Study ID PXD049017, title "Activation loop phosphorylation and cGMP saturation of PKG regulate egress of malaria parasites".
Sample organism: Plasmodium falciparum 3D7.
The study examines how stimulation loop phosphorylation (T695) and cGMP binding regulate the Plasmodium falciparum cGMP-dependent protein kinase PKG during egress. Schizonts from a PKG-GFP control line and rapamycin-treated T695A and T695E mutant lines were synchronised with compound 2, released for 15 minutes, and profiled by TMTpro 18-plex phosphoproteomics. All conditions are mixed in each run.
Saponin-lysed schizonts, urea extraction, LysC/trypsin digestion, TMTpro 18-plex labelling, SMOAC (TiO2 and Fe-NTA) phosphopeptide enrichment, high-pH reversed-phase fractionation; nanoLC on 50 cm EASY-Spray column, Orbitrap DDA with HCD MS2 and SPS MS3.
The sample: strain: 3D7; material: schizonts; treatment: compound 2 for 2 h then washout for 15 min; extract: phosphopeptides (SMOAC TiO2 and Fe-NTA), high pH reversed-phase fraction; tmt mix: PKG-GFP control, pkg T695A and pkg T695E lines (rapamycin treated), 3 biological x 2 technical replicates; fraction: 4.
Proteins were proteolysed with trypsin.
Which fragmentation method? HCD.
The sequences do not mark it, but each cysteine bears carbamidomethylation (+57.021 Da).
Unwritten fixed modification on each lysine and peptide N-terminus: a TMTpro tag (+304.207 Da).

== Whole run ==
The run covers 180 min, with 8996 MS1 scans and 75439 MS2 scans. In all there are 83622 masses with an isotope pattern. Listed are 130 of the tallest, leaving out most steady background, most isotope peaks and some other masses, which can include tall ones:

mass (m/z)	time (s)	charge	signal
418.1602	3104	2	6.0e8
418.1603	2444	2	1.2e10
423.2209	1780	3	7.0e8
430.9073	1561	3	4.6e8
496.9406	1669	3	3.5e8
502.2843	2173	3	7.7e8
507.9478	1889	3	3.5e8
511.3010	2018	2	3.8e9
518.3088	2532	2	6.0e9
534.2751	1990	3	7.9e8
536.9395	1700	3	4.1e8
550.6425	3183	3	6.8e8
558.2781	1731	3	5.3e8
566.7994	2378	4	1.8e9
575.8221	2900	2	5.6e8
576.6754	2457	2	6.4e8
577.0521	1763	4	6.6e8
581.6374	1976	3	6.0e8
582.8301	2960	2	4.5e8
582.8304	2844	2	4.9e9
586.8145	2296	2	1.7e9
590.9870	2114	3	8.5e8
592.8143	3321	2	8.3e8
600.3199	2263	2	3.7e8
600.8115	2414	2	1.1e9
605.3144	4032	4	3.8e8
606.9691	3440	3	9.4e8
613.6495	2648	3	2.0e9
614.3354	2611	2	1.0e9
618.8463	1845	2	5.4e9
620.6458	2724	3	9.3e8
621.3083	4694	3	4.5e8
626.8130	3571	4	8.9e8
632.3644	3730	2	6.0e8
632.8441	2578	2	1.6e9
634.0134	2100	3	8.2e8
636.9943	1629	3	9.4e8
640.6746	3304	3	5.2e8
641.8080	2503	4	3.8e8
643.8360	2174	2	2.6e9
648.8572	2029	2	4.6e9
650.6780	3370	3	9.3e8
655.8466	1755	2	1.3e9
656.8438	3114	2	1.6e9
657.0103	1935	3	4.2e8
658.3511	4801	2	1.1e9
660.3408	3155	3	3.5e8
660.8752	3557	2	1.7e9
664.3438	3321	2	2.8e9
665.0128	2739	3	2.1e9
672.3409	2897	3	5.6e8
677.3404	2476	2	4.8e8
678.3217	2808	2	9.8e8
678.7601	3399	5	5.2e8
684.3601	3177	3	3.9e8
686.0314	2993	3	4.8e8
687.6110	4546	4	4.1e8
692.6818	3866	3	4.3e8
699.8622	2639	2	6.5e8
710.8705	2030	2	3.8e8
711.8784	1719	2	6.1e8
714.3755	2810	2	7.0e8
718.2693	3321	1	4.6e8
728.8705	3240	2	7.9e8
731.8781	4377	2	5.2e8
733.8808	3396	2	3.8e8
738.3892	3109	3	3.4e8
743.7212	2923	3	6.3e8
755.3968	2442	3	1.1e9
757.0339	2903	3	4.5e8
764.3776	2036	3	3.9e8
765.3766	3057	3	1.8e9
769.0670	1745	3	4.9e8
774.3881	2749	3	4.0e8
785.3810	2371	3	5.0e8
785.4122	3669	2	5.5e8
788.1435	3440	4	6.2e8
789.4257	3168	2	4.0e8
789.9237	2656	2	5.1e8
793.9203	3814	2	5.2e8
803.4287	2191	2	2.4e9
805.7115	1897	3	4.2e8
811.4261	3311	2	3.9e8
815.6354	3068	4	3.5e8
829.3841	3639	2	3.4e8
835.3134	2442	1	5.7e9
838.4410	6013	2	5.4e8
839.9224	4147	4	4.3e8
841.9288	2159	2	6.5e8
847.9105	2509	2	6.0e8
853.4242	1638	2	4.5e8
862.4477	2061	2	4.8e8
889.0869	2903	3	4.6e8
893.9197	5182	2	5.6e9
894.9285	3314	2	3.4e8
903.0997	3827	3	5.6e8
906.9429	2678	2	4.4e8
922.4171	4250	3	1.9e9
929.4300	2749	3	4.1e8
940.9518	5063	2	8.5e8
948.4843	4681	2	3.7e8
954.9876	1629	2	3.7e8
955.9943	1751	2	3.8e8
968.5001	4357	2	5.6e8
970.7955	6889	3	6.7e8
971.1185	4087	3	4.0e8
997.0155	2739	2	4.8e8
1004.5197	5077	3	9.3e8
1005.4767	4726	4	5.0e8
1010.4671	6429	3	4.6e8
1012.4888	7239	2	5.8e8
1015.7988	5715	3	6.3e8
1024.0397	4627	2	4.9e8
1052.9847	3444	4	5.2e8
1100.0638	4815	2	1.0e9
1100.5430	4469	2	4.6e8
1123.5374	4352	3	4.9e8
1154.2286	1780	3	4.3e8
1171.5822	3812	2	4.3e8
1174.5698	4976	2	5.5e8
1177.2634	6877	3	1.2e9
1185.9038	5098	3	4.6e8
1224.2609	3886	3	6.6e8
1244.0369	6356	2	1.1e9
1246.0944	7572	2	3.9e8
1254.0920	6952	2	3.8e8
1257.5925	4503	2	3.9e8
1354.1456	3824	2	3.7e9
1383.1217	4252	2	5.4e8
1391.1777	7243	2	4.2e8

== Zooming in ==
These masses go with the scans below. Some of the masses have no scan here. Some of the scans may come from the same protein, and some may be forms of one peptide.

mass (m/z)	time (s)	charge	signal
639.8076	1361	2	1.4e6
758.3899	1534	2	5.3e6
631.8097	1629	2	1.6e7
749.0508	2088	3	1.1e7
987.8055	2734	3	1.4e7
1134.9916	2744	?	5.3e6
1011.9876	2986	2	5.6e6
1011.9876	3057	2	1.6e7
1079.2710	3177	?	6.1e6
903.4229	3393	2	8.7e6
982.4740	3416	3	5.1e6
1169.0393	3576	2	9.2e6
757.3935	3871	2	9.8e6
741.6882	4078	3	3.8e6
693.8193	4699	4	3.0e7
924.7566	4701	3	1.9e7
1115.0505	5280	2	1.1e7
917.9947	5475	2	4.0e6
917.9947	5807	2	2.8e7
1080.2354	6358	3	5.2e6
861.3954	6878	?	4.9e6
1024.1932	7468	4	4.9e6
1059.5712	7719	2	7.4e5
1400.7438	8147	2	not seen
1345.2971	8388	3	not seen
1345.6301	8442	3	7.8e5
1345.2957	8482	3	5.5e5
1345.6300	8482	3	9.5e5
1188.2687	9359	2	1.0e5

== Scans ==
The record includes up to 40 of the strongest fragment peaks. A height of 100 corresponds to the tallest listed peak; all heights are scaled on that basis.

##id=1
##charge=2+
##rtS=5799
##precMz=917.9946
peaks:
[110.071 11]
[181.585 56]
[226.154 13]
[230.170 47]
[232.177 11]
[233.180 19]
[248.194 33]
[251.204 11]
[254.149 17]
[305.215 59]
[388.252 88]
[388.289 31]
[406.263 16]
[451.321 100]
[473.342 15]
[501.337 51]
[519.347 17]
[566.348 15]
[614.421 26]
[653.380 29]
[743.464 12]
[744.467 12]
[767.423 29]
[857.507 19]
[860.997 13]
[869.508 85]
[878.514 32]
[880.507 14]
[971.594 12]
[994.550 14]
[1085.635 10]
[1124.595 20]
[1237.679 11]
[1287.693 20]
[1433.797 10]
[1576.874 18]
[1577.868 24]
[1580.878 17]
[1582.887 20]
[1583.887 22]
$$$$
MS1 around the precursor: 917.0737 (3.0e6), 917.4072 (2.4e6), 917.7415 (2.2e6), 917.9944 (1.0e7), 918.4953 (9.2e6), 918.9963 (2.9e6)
Annotation: y1 at 451.321, y2 at 566.348, y3 at 653.380, y4 at 767.423, y5 at 880.507, y6 at 994.550, b2-H3PO4 at 501.337, b3-H3PO4 at 614.421, b4-H3PO4 at 743.464, b5-H3PO4 at 857.507, tag ion at 305.215
Proposed sequence: T[Phospho]LIENLNSDK - 99%

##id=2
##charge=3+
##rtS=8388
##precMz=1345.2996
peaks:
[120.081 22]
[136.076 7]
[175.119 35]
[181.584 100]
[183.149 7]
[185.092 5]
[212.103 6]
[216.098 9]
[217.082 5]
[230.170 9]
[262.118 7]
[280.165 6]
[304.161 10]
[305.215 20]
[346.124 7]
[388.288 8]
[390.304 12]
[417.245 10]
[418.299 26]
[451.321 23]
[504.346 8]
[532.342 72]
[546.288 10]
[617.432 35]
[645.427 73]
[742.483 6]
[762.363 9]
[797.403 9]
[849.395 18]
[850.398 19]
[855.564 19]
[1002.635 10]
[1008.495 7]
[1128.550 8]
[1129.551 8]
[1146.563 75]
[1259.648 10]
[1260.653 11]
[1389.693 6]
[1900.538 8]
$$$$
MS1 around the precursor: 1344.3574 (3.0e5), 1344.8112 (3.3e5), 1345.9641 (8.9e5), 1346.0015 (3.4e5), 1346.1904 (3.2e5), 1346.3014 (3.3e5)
Annotation: y1 at 175.119, y2 at 304.161, y3 at 417.245, y4 at 546.288, y6 at 762.363, y7 at 849.395, y10 at 1146.563, y11 at 1259.648, b1 at 418.299, b2 at 532.342, b3 at 645.427, b4 at 742.483, b5 at 855.564, b6 at 1002.635, y10-H2O at 1128.550, a1 at 390.304, a2 at 504.346, a3 at 617.432, PS internal at 185.092, TN internal at 216.098, DT internal at 217.082, FN internal at 262.118, EDT internal at 346.124, F immonium at 120.081, tag ion at 305.215, y7 iso1 at 850.398, y10-H2O iso1 at 1129.551, y11 iso1 at 1260.653
Proposed sequence: INIPIFNS[Phospho]QTNTEEDTNNSEELPSLSSEEIER - 40%; else INIPIFNSQTNTEEDTNNS[Phospho]EELPSLSSEEIER - 20%; else INIPIFNSQT[Phospho]NTEEDTNNSEELPSLSSEEIER - 10%; else INIPIFNSQTNTEEDT[Phospho]NNSEELPSLSSEEIER - 10%

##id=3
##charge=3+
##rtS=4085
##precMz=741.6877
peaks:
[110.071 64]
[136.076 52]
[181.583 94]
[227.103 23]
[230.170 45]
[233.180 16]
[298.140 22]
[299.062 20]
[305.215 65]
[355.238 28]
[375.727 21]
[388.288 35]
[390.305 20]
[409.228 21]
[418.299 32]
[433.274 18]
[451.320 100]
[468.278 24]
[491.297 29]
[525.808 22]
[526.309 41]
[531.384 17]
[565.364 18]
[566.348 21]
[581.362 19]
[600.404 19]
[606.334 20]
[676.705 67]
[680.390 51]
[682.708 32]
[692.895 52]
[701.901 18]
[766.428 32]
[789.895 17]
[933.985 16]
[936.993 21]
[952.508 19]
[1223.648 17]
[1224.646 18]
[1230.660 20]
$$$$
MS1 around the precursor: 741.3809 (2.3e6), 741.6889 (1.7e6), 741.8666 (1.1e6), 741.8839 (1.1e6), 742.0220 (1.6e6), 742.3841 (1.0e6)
Annotation: y1 at 451.320, y2 at 566.348, y3 at 680.390, y4++ at 409.228, b1 at 418.299, b2 at 531.384, b3-H3PO4 at 600.404, a1 at 390.305, H immonium at 110.071, tag ion at 305.215
Proposed sequence: IIS[Phospho]HFT[Phospho]NEHNDK - 99%

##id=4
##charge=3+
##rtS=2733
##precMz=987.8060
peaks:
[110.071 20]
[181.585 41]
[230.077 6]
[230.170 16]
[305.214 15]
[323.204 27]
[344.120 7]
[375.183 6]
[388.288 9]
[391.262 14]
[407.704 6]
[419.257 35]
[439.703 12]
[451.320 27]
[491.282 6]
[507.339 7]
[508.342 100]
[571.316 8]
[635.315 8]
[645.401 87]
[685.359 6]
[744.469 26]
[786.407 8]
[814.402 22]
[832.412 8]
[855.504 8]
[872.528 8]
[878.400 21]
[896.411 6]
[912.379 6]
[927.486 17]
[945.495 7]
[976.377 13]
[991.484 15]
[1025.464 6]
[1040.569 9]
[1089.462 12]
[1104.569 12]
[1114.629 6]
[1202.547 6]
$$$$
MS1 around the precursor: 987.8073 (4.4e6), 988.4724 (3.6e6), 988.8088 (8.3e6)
Annotation: y1 at 451.320, y2 at 508.342, y3 at 645.401, y3++ at 323.204, y4 at 744.469, y5 at 872.528, y7 at 1114.629, b1 at 419.257, b5 at 976.377, b6 at 1089.462, b7 at 1202.547, y5-NH3 at 855.504, y12-H2O++ at 814.402, b3-H3PO4 at 635.315, b5-H3PO4 at 878.400, b5-CH4SO at 912.379, b6-H3PO4 at 991.484, b6-CH4SO at 1025.464, b7-H3PO4 at 1104.569, a1 at 391.262, ND internal at 230.077, NND internal at 344.120, H immonium at 110.071, tag ion at 305.214
Proposed sequence: NM[Oxidation]S[Phospho]NEIINNDNSTNQQVHGK - 99%

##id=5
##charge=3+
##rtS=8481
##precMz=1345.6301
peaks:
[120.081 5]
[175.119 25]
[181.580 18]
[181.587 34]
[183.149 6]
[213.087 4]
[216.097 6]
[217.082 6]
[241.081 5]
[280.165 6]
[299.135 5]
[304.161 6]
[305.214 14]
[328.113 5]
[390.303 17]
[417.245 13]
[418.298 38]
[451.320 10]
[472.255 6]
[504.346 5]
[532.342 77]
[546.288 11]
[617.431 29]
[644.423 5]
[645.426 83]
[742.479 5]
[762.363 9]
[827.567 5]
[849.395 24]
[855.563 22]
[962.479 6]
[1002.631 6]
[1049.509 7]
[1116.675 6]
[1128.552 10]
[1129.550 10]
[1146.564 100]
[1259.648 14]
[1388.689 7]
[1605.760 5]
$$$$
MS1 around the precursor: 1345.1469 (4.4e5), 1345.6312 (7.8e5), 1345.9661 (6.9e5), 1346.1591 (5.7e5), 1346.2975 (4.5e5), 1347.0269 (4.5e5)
Annotation: y1 at 175.119, y2 at 304.161, y3 at 417.245, y4 at 546.288, y6 at 762.363, y7 at 849.395, y8 at 962.479, y9 at 1049.509, y10 at 1146.564, y11 at 1259.648, y12 at 1388.689, b1 at 418.298, b2 at 532.342, b3 at 645.426, b4 at 742.479, b5 at 855.563, b6 at 1002.631, b7 at 1116.675, y10-H2O at 1128.552, a1 at 390.303, a2 at 504.346, a3 at 617.431, a5 at 827.567, TN internal at 216.097, DT internal at 217.082, PIFN internal at 472.255, F immonium at 120.081, tag ion at 305.214, y10-H2O iso1 at 1129.550
Proposed sequence: INIPIFNS[Phospho]QTNTEEDTNNSEELPSLSSEEIER picked at isotope +1 - 35%; else INIPIFNSQTNTEEDTNNS[Phospho]EELPSLSSEEIER picked at isotope +1 - 25%; else INIPIFNSQTNTEEDT[Phospho]NNSEELPSLSSEEIER picked at isotope +1 - 10%; else INIPIFNSQT[Phospho]NTEEDTNNSEELPSLSSEEIER picked at isotope +1 - 10%

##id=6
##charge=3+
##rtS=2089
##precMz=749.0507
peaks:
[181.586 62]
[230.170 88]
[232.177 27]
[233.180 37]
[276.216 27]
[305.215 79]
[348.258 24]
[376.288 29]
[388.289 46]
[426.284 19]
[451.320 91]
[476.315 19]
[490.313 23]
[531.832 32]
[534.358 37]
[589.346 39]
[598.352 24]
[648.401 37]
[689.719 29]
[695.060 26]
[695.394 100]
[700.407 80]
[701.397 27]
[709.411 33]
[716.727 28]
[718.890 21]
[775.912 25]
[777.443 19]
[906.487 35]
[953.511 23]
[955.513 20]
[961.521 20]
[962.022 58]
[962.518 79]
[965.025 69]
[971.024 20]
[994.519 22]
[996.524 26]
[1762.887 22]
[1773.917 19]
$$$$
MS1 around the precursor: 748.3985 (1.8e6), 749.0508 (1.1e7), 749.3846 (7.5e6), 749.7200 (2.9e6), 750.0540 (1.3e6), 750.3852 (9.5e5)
Annotation: y1 at 451.320, y2 at 598.352, b2++ at 426.284, b3++ at 490.313, y2-CH4SO at 534.358, y3-CH4SO at 648.401, y4-CH4SO at 777.443, y5-CH4SO at 906.487, b4-H3PO4++ at 531.832, b5-H3PO4++ at 589.346, tag ion at 305.215
Proposed sequence: KNQT[Phospho]DEENM[Oxidation]K - 90%

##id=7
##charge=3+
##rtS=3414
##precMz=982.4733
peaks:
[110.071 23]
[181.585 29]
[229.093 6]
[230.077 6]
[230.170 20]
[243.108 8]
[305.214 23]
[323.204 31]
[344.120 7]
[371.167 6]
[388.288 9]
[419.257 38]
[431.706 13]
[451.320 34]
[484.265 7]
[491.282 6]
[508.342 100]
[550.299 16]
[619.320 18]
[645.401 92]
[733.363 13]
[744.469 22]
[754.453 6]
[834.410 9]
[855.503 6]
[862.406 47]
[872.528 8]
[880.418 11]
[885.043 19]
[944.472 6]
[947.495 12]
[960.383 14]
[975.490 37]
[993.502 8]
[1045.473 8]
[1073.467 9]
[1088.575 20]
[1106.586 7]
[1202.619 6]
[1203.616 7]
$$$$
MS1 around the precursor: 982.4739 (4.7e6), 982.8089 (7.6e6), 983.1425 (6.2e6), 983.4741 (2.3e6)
Compared with scan 4, this peptide measures about 16.00 Da lighter. The peaks in common include scan 4's b1, y1, y2, y3, y3++, y4 and y5. Shifted by that mass: scan 4's b5 to 960.383, b6 to 1073.467.
Annotation: y1 at 451.320, y2 at 508.342, y3 at 645.401, y3++ at 323.204, y4 at 744.469, y5 at 872.528, b1 at 419.257, b2 at 550.299, b5 at 960.383, b6 at 1073.467, y5-NH3 at 855.503, b3-H3PO4 at 619.320, b4-H3PO4 at 733.363, b5-H3PO4 at 862.406, b6-H3PO4 at 975.490, b7-H3PO4 at 1088.575, b8-H3PO4 at 1202.619, a6 at 1045.473, NN internal at 229.093, ND internal at 230.077, NQ internal at 243.108, NND internal at 344.120, NQQ internal at 371.167, H immonium at 110.071, tag ion at 305.214, b8-H3PO4 iso1 at 1203.616
Proposed sequence: NMS[Phospho]NEIINNDNSTNQQVHGK - 99%

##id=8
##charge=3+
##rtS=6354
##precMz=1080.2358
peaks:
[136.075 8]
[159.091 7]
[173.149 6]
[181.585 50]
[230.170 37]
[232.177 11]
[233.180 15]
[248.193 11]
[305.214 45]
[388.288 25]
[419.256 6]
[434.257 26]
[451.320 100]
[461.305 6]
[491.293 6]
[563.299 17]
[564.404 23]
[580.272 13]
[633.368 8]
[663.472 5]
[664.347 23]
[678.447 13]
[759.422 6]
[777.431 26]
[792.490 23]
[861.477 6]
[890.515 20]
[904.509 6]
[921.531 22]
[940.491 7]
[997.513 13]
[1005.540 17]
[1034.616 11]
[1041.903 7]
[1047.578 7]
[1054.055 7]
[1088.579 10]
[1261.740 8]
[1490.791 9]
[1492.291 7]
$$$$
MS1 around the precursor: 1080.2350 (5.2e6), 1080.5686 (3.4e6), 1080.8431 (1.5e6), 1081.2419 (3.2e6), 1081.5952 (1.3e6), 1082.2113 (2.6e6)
Annotation: y1 at 451.320, y2 at 564.404, y3 at 678.447, y4 at 792.490, y5 at 921.531, y6 at 1034.616, y8 at 1261.740, b1 at 434.257, b2 at 563.299, b3 at 664.347, b4 at 777.431, b5 at 890.515, b6 at 1005.540, y5-NH3 at 904.509, b4-H2O at 759.422, b7-H3PO4 at 1088.579, b11-H3PO4++ at 940.491, b12-H3PO4++ at 997.513, b13-H3PO4++ at 1054.055, prec-H3PO4+++ at 1047.578, tag ion at 305.214
Proposed sequence: EETLIDT[Phospho]KEDDNLIENNIK - 99%

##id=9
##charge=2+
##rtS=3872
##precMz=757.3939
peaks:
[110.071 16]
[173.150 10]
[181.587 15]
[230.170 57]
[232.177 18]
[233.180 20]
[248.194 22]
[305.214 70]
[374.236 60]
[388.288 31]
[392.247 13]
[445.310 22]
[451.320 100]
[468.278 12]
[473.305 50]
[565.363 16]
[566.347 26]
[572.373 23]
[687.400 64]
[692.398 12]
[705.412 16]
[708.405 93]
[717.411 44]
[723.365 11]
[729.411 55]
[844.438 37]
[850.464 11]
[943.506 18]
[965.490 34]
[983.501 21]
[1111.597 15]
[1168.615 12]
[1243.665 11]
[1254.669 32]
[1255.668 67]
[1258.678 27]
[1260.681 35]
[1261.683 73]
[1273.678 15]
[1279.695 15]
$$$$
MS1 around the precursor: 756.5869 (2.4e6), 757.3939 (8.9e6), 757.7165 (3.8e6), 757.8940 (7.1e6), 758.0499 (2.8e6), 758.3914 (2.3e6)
Annotation: y1 at 451.320, y2 at 566.347, y3 at 729.411, y4 at 844.438, y5 at 943.506, b2-H3PO4 at 473.305, b3-H3PO4 at 572.373, b4-H3PO4 at 687.400, b5-H3PO4 at 850.464, b6-H3PO4 at 965.490, prec-H3PO4++ at 708.405, tag ion at 305.214
Proposed sequence: S[Phospho]VVDYDK - 99%

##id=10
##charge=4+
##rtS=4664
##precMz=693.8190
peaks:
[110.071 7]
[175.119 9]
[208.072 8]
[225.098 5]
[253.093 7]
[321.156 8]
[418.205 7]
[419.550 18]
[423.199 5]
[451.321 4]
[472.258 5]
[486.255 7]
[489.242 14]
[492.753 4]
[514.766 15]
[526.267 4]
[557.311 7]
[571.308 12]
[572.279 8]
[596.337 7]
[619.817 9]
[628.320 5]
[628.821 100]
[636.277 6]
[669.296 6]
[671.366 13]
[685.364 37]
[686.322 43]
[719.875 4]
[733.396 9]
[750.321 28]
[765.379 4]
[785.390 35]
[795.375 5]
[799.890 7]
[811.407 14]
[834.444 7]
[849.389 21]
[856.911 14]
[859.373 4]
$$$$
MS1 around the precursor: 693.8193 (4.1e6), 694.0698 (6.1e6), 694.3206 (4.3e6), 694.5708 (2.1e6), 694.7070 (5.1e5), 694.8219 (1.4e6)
Annotation: y1 at 175.119, y3 at 418.205, y4 at 489.242, y5 at 636.277, y6 at 750.321, y7 at 849.389, b3 at 596.337, b4 at 733.396, b5 at 834.444, b6++ at 486.255, b7++ at 514.766, b8++ at 571.308, b9++ at 628.821, b9+++ at 419.550, b10++ at 685.364, b11++ at 765.379, y5-CH4SO at 572.279, y6-CH4SO at 686.322, y7-CH4SO at 785.390, b9-H2O++ at 619.817, b12-H3PO4++ at 799.890, b13-H3PO4++ at 856.911, HGID internal at 423.199, H immonium at 110.071
Proposed sequence: YGAHTHGIDICS[Phospho]NIVNM[Oxidation]ANER - 99%

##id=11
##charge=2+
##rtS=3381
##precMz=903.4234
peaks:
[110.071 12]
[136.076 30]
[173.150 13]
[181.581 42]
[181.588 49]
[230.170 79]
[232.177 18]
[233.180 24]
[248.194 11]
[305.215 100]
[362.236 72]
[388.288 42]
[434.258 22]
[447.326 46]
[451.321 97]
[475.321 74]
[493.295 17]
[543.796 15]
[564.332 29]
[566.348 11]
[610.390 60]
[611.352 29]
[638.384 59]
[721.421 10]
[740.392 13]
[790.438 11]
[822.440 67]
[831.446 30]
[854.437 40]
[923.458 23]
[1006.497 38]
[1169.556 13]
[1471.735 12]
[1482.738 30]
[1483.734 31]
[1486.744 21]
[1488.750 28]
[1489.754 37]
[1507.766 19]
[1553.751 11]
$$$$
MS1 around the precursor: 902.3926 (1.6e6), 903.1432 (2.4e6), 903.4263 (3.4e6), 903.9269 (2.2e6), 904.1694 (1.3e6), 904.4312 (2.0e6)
Annotation: y1 at 451.321, y2 at 611.352, y3 at 740.392, y4 at 854.437, b1 at 362.236, b2 at 475.321, b3 at 638.384, y5-H3PO4 at 923.458, b4-CH4SO at 721.421, a2 at 447.326, a3 at 610.390, Y immonium at 136.076, tag ion at 305.215
Proposed sequence: GIYM[Oxidation]S[Phospho]NECK - 99%

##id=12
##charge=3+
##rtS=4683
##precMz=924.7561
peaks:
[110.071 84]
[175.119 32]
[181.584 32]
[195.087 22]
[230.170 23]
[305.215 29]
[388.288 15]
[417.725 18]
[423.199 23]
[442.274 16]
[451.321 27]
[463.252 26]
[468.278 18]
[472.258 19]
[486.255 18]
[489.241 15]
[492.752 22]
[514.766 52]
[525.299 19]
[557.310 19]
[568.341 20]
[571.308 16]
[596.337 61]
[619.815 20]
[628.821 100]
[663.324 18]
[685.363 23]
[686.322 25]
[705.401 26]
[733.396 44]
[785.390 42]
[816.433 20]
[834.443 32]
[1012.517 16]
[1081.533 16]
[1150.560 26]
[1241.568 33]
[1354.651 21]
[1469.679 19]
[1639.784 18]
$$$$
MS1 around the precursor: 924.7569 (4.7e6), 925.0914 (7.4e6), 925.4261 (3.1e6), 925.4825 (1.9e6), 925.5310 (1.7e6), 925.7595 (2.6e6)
The same neutral mass as scan 10, in a different charge state and at about the same time. The peaks in common include scan 10's b5, b6++, b7++, b8++, b9++, b10++, y1 and y4.
Annotation: y1 at 175.119, y4 at 489.241, b1 at 468.278, b2 at 525.299, b3 at 596.337, b4 at 733.396, b5 at 834.443, b5++ at 417.725, b6++ at 486.255, b7++ at 514.766, b8++ at 571.308, b9++ at 628.821, b10++ at 685.363, y6-CH4SO at 686.322, y7-CH4SO at 785.390, y9-CH4SO at 1012.517, b5-H2O at 816.433, b9-H2O++ at 619.815, a3 at 568.341, a4 at 705.401, HG internal at 195.087, HGID internal at 423.199, H immonium at 110.071, tag ion at 305.215
Proposed sequence: YGAHTHGIDICS[Phospho]NIVNM[Oxidation]ANER - 99%

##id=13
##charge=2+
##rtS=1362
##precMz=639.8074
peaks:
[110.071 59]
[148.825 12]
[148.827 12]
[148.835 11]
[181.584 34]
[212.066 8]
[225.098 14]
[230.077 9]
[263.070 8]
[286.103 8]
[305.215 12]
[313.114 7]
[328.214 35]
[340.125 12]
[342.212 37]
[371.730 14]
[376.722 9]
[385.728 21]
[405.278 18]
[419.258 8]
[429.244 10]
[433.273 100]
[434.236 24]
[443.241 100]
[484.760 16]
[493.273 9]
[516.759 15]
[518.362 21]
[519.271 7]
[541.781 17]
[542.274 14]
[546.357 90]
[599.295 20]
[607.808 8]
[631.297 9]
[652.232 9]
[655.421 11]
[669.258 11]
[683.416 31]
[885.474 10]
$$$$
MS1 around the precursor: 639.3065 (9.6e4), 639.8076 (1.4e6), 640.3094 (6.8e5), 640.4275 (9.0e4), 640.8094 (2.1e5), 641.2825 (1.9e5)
Annotation: b1 at 433.273, b2 at 546.357, b3 at 683.416, b4++ at 385.728, b5 at 885.474, b5++ at 443.241, b6++ at 516.759, y2-NH3 at 230.077, y6-CH4SO at 669.258, b4-H2O++ at 376.722, b5-H2O++ at 434.236, a1 at 405.278, a2 at 518.362, a3 at 655.421, prec-CH4SO++ at 607.808, prec-NH3++ at 631.297, HS internal at 225.098, DM[Oxidation] internal at 263.070, HSD internal at 340.125, H immonium at 110.071, tag ion at 305.215
Proposed sequence: QIHSDM[Oxidation]NN - 99%

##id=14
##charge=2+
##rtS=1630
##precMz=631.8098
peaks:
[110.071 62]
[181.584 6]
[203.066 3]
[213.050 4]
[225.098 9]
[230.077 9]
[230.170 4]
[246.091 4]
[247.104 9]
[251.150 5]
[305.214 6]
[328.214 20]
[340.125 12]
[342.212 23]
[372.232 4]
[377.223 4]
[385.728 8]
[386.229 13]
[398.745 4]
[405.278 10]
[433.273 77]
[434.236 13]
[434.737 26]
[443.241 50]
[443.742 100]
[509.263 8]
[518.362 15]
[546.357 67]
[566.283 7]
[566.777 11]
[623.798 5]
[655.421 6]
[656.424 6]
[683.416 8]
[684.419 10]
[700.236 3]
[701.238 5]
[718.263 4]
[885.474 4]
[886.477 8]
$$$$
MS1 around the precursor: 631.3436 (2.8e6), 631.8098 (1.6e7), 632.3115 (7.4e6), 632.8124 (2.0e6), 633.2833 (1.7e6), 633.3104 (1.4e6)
Against scan 13, this peptide measures about 16.00 Da lighter. Recurring here: scan 13's b1, b2, b3, b4++, b5 and b5++.
Annotation: y2 at 247.104, b1 at 433.273, b2 at 546.357, b3 at 683.416, b4++ at 385.728, b5 at 885.474, b5++ at 443.241, y2-NH3 at 230.077, y6-NH3 at 700.236, b5-H2O++ at 434.236, a1 at 405.278, a2 at 518.362, a3 at 655.421, SD internal at 203.066, HS internal at 225.098, MN internal at 246.091, IH internal at 251.150, HSD internal at 340.125, H immonium at 110.071, tag ion at 305.214
Proposed sequence: QIHSDMNN - 99%

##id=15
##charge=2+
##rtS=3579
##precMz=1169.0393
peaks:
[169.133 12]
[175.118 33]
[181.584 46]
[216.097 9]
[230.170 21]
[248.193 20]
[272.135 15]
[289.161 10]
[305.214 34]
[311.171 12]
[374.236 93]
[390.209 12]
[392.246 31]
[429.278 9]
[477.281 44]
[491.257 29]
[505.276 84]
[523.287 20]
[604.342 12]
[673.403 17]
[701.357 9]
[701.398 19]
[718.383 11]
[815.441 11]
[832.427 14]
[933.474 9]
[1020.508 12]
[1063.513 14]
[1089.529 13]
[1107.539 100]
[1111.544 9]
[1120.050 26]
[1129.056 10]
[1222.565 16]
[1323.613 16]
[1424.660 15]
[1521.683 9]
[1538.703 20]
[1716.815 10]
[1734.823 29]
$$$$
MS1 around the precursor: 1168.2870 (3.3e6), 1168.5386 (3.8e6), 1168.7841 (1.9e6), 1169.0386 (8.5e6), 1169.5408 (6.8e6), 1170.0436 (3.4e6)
Annotation: y1 at 175.118, y2 at 289.161, y3 at 390.209, y4 at 491.257, y5 at 604.342, y6 at 718.383, y7 at 832.427, y8 at 933.474, y9 at 1020.508, y10 at 1107.539, y11 at 1222.565, y12 at 1323.613, y13 at 1424.660, y14 at 1538.703, y16 at 1734.823, y2-NH3 at 272.135, y6-NH3 at 701.357, y10-H2O at 1089.529, y14-NH3 at 1521.683, y16-H2O at 1716.815, b2-H3PO4 at 505.276, b4-H3PO4 at 701.398, b5-H3PO4 at 815.441, prec-H3PO4++ at 1120.050, NT internal at 216.097, PVN internal at 311.171, tag ion at 305.214
Proposed sequence: S[Phospho]MPVNTTDSSTNNITTNR - 99%

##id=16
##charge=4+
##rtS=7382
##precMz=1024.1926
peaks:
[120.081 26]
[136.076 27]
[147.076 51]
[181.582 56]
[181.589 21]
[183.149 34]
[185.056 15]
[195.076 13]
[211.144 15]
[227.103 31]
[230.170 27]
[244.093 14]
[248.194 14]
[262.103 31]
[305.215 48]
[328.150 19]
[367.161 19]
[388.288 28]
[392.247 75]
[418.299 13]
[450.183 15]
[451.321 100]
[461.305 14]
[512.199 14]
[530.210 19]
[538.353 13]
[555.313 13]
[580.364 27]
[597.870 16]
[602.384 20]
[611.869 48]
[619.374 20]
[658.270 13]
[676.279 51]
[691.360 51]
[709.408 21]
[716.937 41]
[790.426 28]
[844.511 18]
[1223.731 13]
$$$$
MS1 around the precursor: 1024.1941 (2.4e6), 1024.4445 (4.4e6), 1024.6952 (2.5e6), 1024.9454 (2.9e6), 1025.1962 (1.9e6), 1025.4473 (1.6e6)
Annotation: no assignments
Proposed sequence: none found

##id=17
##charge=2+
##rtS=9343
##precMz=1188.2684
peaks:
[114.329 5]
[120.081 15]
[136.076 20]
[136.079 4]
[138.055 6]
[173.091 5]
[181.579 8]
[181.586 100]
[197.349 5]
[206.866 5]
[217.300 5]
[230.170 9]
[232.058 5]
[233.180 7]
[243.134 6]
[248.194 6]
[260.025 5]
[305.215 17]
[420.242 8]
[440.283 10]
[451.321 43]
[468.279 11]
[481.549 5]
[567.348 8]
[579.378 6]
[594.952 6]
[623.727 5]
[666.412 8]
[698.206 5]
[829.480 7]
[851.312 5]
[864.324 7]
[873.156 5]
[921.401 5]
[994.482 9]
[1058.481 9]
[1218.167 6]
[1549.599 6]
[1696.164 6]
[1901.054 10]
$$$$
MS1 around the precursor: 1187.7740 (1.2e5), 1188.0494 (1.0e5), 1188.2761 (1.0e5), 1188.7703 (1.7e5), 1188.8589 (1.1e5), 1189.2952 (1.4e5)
Annotation: no assignments
Proposed sequence: not identified

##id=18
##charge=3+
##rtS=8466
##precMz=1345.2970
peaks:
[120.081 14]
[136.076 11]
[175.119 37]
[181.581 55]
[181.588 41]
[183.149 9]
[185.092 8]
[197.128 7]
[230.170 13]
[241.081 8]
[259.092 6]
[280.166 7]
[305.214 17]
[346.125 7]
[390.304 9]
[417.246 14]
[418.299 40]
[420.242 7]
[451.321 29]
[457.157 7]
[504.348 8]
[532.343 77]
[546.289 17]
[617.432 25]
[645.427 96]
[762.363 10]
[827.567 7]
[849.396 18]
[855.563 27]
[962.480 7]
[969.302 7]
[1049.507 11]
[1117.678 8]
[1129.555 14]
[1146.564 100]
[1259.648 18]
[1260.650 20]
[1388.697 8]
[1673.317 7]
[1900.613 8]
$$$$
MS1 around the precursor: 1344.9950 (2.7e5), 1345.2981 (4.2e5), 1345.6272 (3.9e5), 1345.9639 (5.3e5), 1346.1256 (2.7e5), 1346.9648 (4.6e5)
Annotation: y1 at 175.119, y3 at 417.246, y4 at 546.289, y6 at 762.363, y7 at 849.396, y8 at 962.480, y9 at 1049.507, y10 at 1146.564, y11 at 1259.648, y12 at 1388.697, b1 at 418.299, b2 at 532.343, b3 at 645.427, b5 at 855.563, a1 at 390.304, a2 at 504.348, a3 at 617.432, a5 at 827.567, PS internal at 185.092, EE-H2O internal at 241.081, EE internal at 259.092, EDT internal at 346.125, F immonium at 120.081, tag ion at 305.214, y11 iso1 at 1260.650
Proposed sequence: INIPIFNS[Phospho]QTNTEEDTNNSEELPSLSSEEIER - 40%; else INIPIFNSQTNTEEDTNNS[Phospho]EELPSLSSEEIER - 20%; else INIPIFNSQT[Phospho]NTEEDTNNSEELPSLSSEEIER - 10%; else INIPIFNSQTNTEEDT[Phospho]NNSEELPSLSSEEIER - 10%

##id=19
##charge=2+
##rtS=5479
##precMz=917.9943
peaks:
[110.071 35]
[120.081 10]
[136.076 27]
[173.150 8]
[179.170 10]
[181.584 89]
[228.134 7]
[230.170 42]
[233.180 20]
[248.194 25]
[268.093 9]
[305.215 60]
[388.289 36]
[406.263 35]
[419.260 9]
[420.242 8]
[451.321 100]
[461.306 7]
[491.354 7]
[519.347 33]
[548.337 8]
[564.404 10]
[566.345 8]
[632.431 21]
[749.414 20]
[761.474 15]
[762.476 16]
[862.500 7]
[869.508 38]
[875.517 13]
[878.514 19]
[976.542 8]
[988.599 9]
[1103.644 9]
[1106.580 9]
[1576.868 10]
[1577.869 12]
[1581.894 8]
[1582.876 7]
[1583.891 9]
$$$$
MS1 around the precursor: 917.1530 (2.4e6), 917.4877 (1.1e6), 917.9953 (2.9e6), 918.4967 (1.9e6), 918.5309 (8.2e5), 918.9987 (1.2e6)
Annotation: y1 at 451.321, y2 at 566.345, b1 at 406.263, b2 at 519.347, b3 at 632.431, b4 at 761.474, b5 at 875.517, b6 at 988.599, y2-H2O at 548.337, y4-H3PO4 at 749.414, y5-H3PO4 at 862.500, y6-H3PO4 at 976.542, a2 at 491.354, tag ion at 305.215
Proposed sequence: TLIENLNS[Phospho]DK - 99%

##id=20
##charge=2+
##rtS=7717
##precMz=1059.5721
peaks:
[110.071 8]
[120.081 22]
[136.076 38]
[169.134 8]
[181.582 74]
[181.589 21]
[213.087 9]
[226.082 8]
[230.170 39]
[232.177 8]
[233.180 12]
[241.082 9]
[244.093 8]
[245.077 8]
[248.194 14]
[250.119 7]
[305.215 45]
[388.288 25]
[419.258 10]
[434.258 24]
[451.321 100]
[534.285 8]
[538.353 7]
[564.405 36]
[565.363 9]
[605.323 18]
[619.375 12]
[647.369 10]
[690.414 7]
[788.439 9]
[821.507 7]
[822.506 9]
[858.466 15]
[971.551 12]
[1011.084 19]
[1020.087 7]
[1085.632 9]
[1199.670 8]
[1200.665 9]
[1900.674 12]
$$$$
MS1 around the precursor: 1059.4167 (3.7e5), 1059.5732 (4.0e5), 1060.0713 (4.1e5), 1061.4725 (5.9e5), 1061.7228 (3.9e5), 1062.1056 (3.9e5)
Annotation: y1 at 451.321, y2 at 564.405, y4 at 821.507, b1 at 434.258, b3 at 605.323, b6-H3PO4 at 858.466, b7-H3PO4 at 971.551, b9-H3PO4 at 1199.670, tag ion at 305.215, b9-H3PO4 iso1 at 1200.665
Proposed sequence: EGNLS[Phospho]AIIDQEIK - 99%

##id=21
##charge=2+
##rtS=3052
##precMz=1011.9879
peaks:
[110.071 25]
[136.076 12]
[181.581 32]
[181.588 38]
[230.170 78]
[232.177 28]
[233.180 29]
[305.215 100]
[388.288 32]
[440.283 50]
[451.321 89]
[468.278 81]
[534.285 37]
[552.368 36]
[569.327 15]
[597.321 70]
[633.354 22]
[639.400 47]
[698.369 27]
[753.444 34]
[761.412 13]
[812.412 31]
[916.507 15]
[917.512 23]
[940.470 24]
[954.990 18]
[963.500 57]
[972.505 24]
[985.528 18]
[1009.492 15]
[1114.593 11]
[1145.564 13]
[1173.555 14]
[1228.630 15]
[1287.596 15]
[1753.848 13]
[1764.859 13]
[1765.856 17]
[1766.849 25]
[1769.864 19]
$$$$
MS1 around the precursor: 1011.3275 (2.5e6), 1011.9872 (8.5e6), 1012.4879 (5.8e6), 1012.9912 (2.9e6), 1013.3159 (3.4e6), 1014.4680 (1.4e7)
Annotation: y1 at 451.321, y2 at 552.368, y3 at 639.400, y4 at 753.444, y5 at 916.507, b1 at 468.278, b2 at 597.321, b3 at 698.369, b4 at 812.412, b5 at 940.470, y6-H3PO4 at 985.528, b6-H3PO4 at 1009.492, a1 at 440.283, a2 at 569.327, Y immonium at 136.076, tag ion at 305.215
Proposed sequence: YETNQS[Phospho]YNSTK - 99%

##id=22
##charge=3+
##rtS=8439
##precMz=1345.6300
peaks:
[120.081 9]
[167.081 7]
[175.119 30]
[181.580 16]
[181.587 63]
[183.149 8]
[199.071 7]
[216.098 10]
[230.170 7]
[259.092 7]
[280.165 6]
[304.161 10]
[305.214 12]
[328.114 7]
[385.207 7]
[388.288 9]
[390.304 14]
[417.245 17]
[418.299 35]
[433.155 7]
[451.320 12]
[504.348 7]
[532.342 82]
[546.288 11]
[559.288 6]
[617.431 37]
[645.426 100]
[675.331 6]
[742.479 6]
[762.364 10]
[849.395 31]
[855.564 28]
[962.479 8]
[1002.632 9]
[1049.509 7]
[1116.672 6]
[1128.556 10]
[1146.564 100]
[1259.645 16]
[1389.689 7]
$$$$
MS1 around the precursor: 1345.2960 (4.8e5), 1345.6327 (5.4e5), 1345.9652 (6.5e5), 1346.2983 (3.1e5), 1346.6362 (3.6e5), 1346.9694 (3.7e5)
Annotation: y1 at 175.119, y2 at 304.161, y3 at 417.245, y4 at 546.288, y5 at 675.331, y6 at 762.364, y7 at 849.395, y8 at 962.479, y9 at 1049.509, y10 at 1146.564, y11 at 1259.645, b1 at 418.299, b2 at 532.342, b3 at 645.426, b4 at 742.479, b5 at 855.564, b6 at 1002.632, b7 at 1116.672, y10-H2O at 1128.556, a1 at 390.304, a2 at 504.348, a3 at 617.431, TN internal at 216.098, EE internal at 259.092, PSLS internal at 385.207, SSEE internal at 433.155, F immonium at 120.081, tag ion at 305.214
Proposed sequence: INIPIFNS[Phospho]QTNTEEDTNNSEELPSLSSEEIER picked at isotope +1 - 40%; else INIPIFNSQTNTEEDTNNS[Phospho]EELPSLSSEEIER picked at isotope +1 - 25%; else INIPIFNSQT[Phospho]NTEEDTNNSEELPSLSSEEIER picked at isotope +1 - 10%; else INIPIFNSQTNTEEDT[Phospho]NNSEELPSLSSEEIER picked at isotope +1 - 10%

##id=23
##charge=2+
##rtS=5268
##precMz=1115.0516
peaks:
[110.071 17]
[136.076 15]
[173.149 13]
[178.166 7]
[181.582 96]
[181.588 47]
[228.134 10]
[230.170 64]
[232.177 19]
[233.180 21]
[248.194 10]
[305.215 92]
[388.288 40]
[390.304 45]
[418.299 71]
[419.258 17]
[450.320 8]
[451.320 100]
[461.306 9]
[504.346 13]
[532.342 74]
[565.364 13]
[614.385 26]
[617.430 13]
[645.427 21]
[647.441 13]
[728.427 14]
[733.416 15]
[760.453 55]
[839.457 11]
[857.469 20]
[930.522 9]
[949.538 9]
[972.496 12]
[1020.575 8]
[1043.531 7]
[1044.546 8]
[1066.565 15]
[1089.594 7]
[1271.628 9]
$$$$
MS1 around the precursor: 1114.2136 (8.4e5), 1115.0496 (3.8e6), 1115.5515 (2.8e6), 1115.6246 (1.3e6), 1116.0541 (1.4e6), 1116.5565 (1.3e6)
Annotation: y1 at 451.320, y2 at 614.385, y3 at 728.427, y4 at 857.469, y5 at 972.496, y6 at 1043.531, b1 at 418.299, b2 at 532.342, b3 at 645.427, b4 at 760.453, y4-H2O at 839.457, b6-H3PO4 at 930.522, a1 at 390.304, a2 at 504.346, a3 at 617.430, NI internal at 228.134, Y immonium at 136.076, tag ion at 305.215
Proposed sequence: LNIDTS[Phospho]ASADENYK - 40%; else LNIDT[Phospho]SASADENYK - 30%; else LNIDTSAS[Phospho]ADENYK - 25%

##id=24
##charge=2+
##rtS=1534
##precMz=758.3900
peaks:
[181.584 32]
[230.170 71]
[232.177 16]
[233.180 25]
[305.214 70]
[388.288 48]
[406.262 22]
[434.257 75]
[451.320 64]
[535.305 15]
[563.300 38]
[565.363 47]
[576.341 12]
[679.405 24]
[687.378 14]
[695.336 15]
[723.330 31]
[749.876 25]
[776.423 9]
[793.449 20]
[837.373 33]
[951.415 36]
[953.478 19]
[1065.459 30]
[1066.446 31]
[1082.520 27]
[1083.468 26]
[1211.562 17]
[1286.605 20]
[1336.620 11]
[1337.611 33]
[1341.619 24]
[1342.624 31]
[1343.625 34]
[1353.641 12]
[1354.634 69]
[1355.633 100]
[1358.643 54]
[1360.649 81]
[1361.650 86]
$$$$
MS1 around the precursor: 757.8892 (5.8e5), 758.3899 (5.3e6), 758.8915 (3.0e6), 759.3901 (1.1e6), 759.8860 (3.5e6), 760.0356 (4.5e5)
Annotation: y1 at 451.320, y2 at 565.363, y3 at 679.405, y4 at 793.449, y5 at 953.478, y6 at 1082.520, b1 at 434.257, b2 at 563.300, b3 at 723.330, b4 at 837.373, b5 at 951.415, b6 at 1065.459, y4-NH3 at 776.423, a1 at 406.262, a2 at 535.305, a3 at 695.336, prec-NH3++ at 749.876, tag ion at 305.214
Proposed sequence: EECNNNK - 99%

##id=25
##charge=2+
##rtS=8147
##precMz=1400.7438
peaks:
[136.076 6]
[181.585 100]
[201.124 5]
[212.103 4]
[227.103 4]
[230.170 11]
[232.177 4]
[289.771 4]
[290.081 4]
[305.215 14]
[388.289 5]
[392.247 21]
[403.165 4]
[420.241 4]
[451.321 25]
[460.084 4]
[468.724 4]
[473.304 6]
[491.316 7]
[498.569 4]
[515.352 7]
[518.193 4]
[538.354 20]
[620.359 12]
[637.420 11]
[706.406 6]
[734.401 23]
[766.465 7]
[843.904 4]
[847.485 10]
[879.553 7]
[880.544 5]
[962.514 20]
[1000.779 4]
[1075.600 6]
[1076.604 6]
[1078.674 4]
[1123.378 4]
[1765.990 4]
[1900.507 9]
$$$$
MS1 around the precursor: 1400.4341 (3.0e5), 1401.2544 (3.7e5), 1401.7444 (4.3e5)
Annotation: y1 at 451.321, y2 at 538.354, y3 at 637.420, y4 at 766.465, y5 at 879.553, b1 at 392.247, b2 at 491.316, b3 at 620.359, b4 at 734.401, b5 at 847.485, b6 at 962.514, b7 at 1075.600, b2-H2O at 473.304, a4 at 706.406, TV internal at 201.124, CE internal at 290.081, ICE internal at 403.165, DICE internal at 518.193, tag ion at 305.215, b7 iso1 at 1076.604
Proposed sequence: SVENIDICEIDETVIEVSK - 99%

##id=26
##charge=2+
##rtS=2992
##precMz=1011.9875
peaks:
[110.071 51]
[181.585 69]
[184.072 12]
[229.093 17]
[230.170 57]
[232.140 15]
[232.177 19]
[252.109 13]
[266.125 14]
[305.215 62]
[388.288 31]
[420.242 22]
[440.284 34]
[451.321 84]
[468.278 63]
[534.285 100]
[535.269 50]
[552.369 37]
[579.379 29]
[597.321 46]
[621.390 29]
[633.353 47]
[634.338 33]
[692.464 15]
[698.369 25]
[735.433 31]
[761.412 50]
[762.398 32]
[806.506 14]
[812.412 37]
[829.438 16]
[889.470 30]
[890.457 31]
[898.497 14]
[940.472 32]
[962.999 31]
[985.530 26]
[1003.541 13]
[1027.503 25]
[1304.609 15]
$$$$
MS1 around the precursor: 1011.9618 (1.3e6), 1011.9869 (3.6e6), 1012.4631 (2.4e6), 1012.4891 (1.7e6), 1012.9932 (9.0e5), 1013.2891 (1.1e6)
Same precursor as scan 21. A modification may sit on another residue here, which would move the fragments between the two sites. Shared peaks include that scan's b1, b2, b3, b4, b5, y1 and y2.
Annotation: y1 at 451.321, y2 at 552.369, b1 at 468.278, b2 at 597.321, b3 at 698.369, b4 at 812.412, b5 at 940.472, b6 at 1027.503, b8 at 1304.609, y3-H3PO4 at 621.390, y4-H3PO4 at 735.433, y5-H3PO4 at 898.497, y6-H3PO4 at 985.530, a1 at 440.284, prec-H3PO4++ at 962.999, tag ion at 305.215
Proposed sequence: YETNQSYNS[Phospho]TK - 95%

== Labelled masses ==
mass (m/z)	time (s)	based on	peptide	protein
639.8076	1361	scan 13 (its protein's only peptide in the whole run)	QIHSDM[Oxidation]NN	Stomatin-like protein, putative (O77376) (rests on one peptide)
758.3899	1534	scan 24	EECNNNK	RING-type E3 ubiquitin transferase (C0H4Y0)
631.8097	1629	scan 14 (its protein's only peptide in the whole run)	QIHSDMNN	Stomatin-like protein, putative (O77376) (rests on one peptide)
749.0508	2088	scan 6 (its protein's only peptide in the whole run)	KNQT[Phospho]DEENM[Oxidation]K	PF3D7_1205000 (rests on one peptide)
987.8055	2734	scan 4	NM[Oxidation]S[Phospho]NEIINNDNSTNQQVHGK	Uncharacterized protein (O97291)
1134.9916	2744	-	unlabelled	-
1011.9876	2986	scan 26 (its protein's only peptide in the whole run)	YETNQSYNS[Phospho]TK	Ras-related protein Rab-5C (Q8I274) (rests on one peptide)
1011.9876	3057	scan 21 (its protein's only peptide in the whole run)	YETNQS[Phospho]YNSTK	Ras-related protein Rab-5C (Q8I274) (rests on one peptide)
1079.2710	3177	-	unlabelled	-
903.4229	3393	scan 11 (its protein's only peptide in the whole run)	GIYM[Oxidation]S[Phospho]NECK	Uncharacterized protein (Q8IIS1) (rests on one peptide)
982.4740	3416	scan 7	NMS[Phospho]NEIINNDNSTNQQVHGK	Uncharacterized protein (O97291)
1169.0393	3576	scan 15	S[Phospho]MPVNTTDSSTNNITTNR	RING-type E3 ubiquitin transferase (C0H4Y0)
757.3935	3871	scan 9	S[Phospho]VVDYDK	Uncharacterized protein (O97291)
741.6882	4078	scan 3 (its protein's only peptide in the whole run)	IIS[Phospho]HFT[Phospho]NEHNDK	Uncharacterized protein (O96227) (rests on one peptide)
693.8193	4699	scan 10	YGAHTHGIDICS[Phospho]NIVNM[Oxidation]ANER	PMT
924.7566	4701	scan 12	YGAHTHGIDICS[Phospho]NIVNM[Oxidation]ANER	PMT
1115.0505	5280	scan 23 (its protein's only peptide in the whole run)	LNIDTS[Phospho]ASADENYK (site uncertain)	DNA mismatch repair protein MSH2, putative (Q8ILI9) (rests on one peptide)
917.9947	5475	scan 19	TLIENLNS[Phospho]DK	PMT
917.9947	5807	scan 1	T[Phospho]LIENLNSDK	PMT
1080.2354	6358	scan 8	EETLIDT[Phospho]KEDDNLIENNIK	Non-canonical E2 ubiquitin-conjugating enzyme C-terminal domain-containing protein (C0H4U0)
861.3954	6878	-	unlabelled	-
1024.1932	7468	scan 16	unlabelled	-
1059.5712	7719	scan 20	EGNLS[Phospho]AIIDQEIK	Non-canonical E2 ubiquitin-conjugating enzyme C-terminal domain-containing protein (C0H4U0)
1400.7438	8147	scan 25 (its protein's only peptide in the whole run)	SVENIDICEIDETVIEVSK	Spermidine synthase (Q8II73) (rests on one peptide)
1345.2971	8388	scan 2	INIPIFNS[Phospho]QTNTEEDTNNSEELPSLSSEEIER (only a guess)	Non-canonical E2 ubiquitin-conjugating enzyme C-terminal domain-containing protein (C0H4U0), if the peptide is right
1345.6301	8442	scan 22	INIPIFNS[Phospho]QTNTEEDTNNSEELPSLSSEEIER picked at isotope +1 (site uncertain)	Non-canonical E2 ubiquitin-conjugating enzyme C-terminal domain-containing protein (C0H4U0)
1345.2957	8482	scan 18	INIPIFNS[Phospho]QTNTEEDTNNSEELPSLSSEEIER (only a guess)	Non-canonical E2 ubiquitin-conjugating enzyme C-terminal domain-containing protein (C0H4U0), if the peptide is right
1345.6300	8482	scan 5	INIPIFNS[Phospho]QTNTEEDTNNSEELPSLSSEEIER picked at isotope +1 (site uncertain)	Non-canonical E2 ubiquitin-conjugating enzyme C-terminal domain-containing protein (C0H4U0)
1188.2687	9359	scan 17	unlabelled	-

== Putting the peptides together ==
- Scans 1, 10, 12 and 19: 2 peptides of Phosphoethanolamine N-methyltransferase (PMT, Q8IDQ9). These scans cover residues 2-11 and 77-97 of its 266 residues.
- Scans 4, 7 and 9: 2 peptides of Uncharacterized protein (PF3D7_0321700, O97291). These scans cover residues 542-561 and 858-864 of its 1946 residues.
- Scans 5, 8, 20 and 22: 3 peptides of Non-canonical E2 ubiquitin-conjugating enzyme C-terminal domain-containing protein (PF3D7_0811400, C0H4U0). These scans cover residues 15-33, 64-76 and 319-350 of its 608 residues. Scans 2 and 18 may belong here too.
- Scans 15 and 24: 2 peptides of RING-type E3 ubiquitin transferase (PF3D7_0826500, C0H4Y0). These scans cover residues 22-28 and 253-270 of its 1326 residues.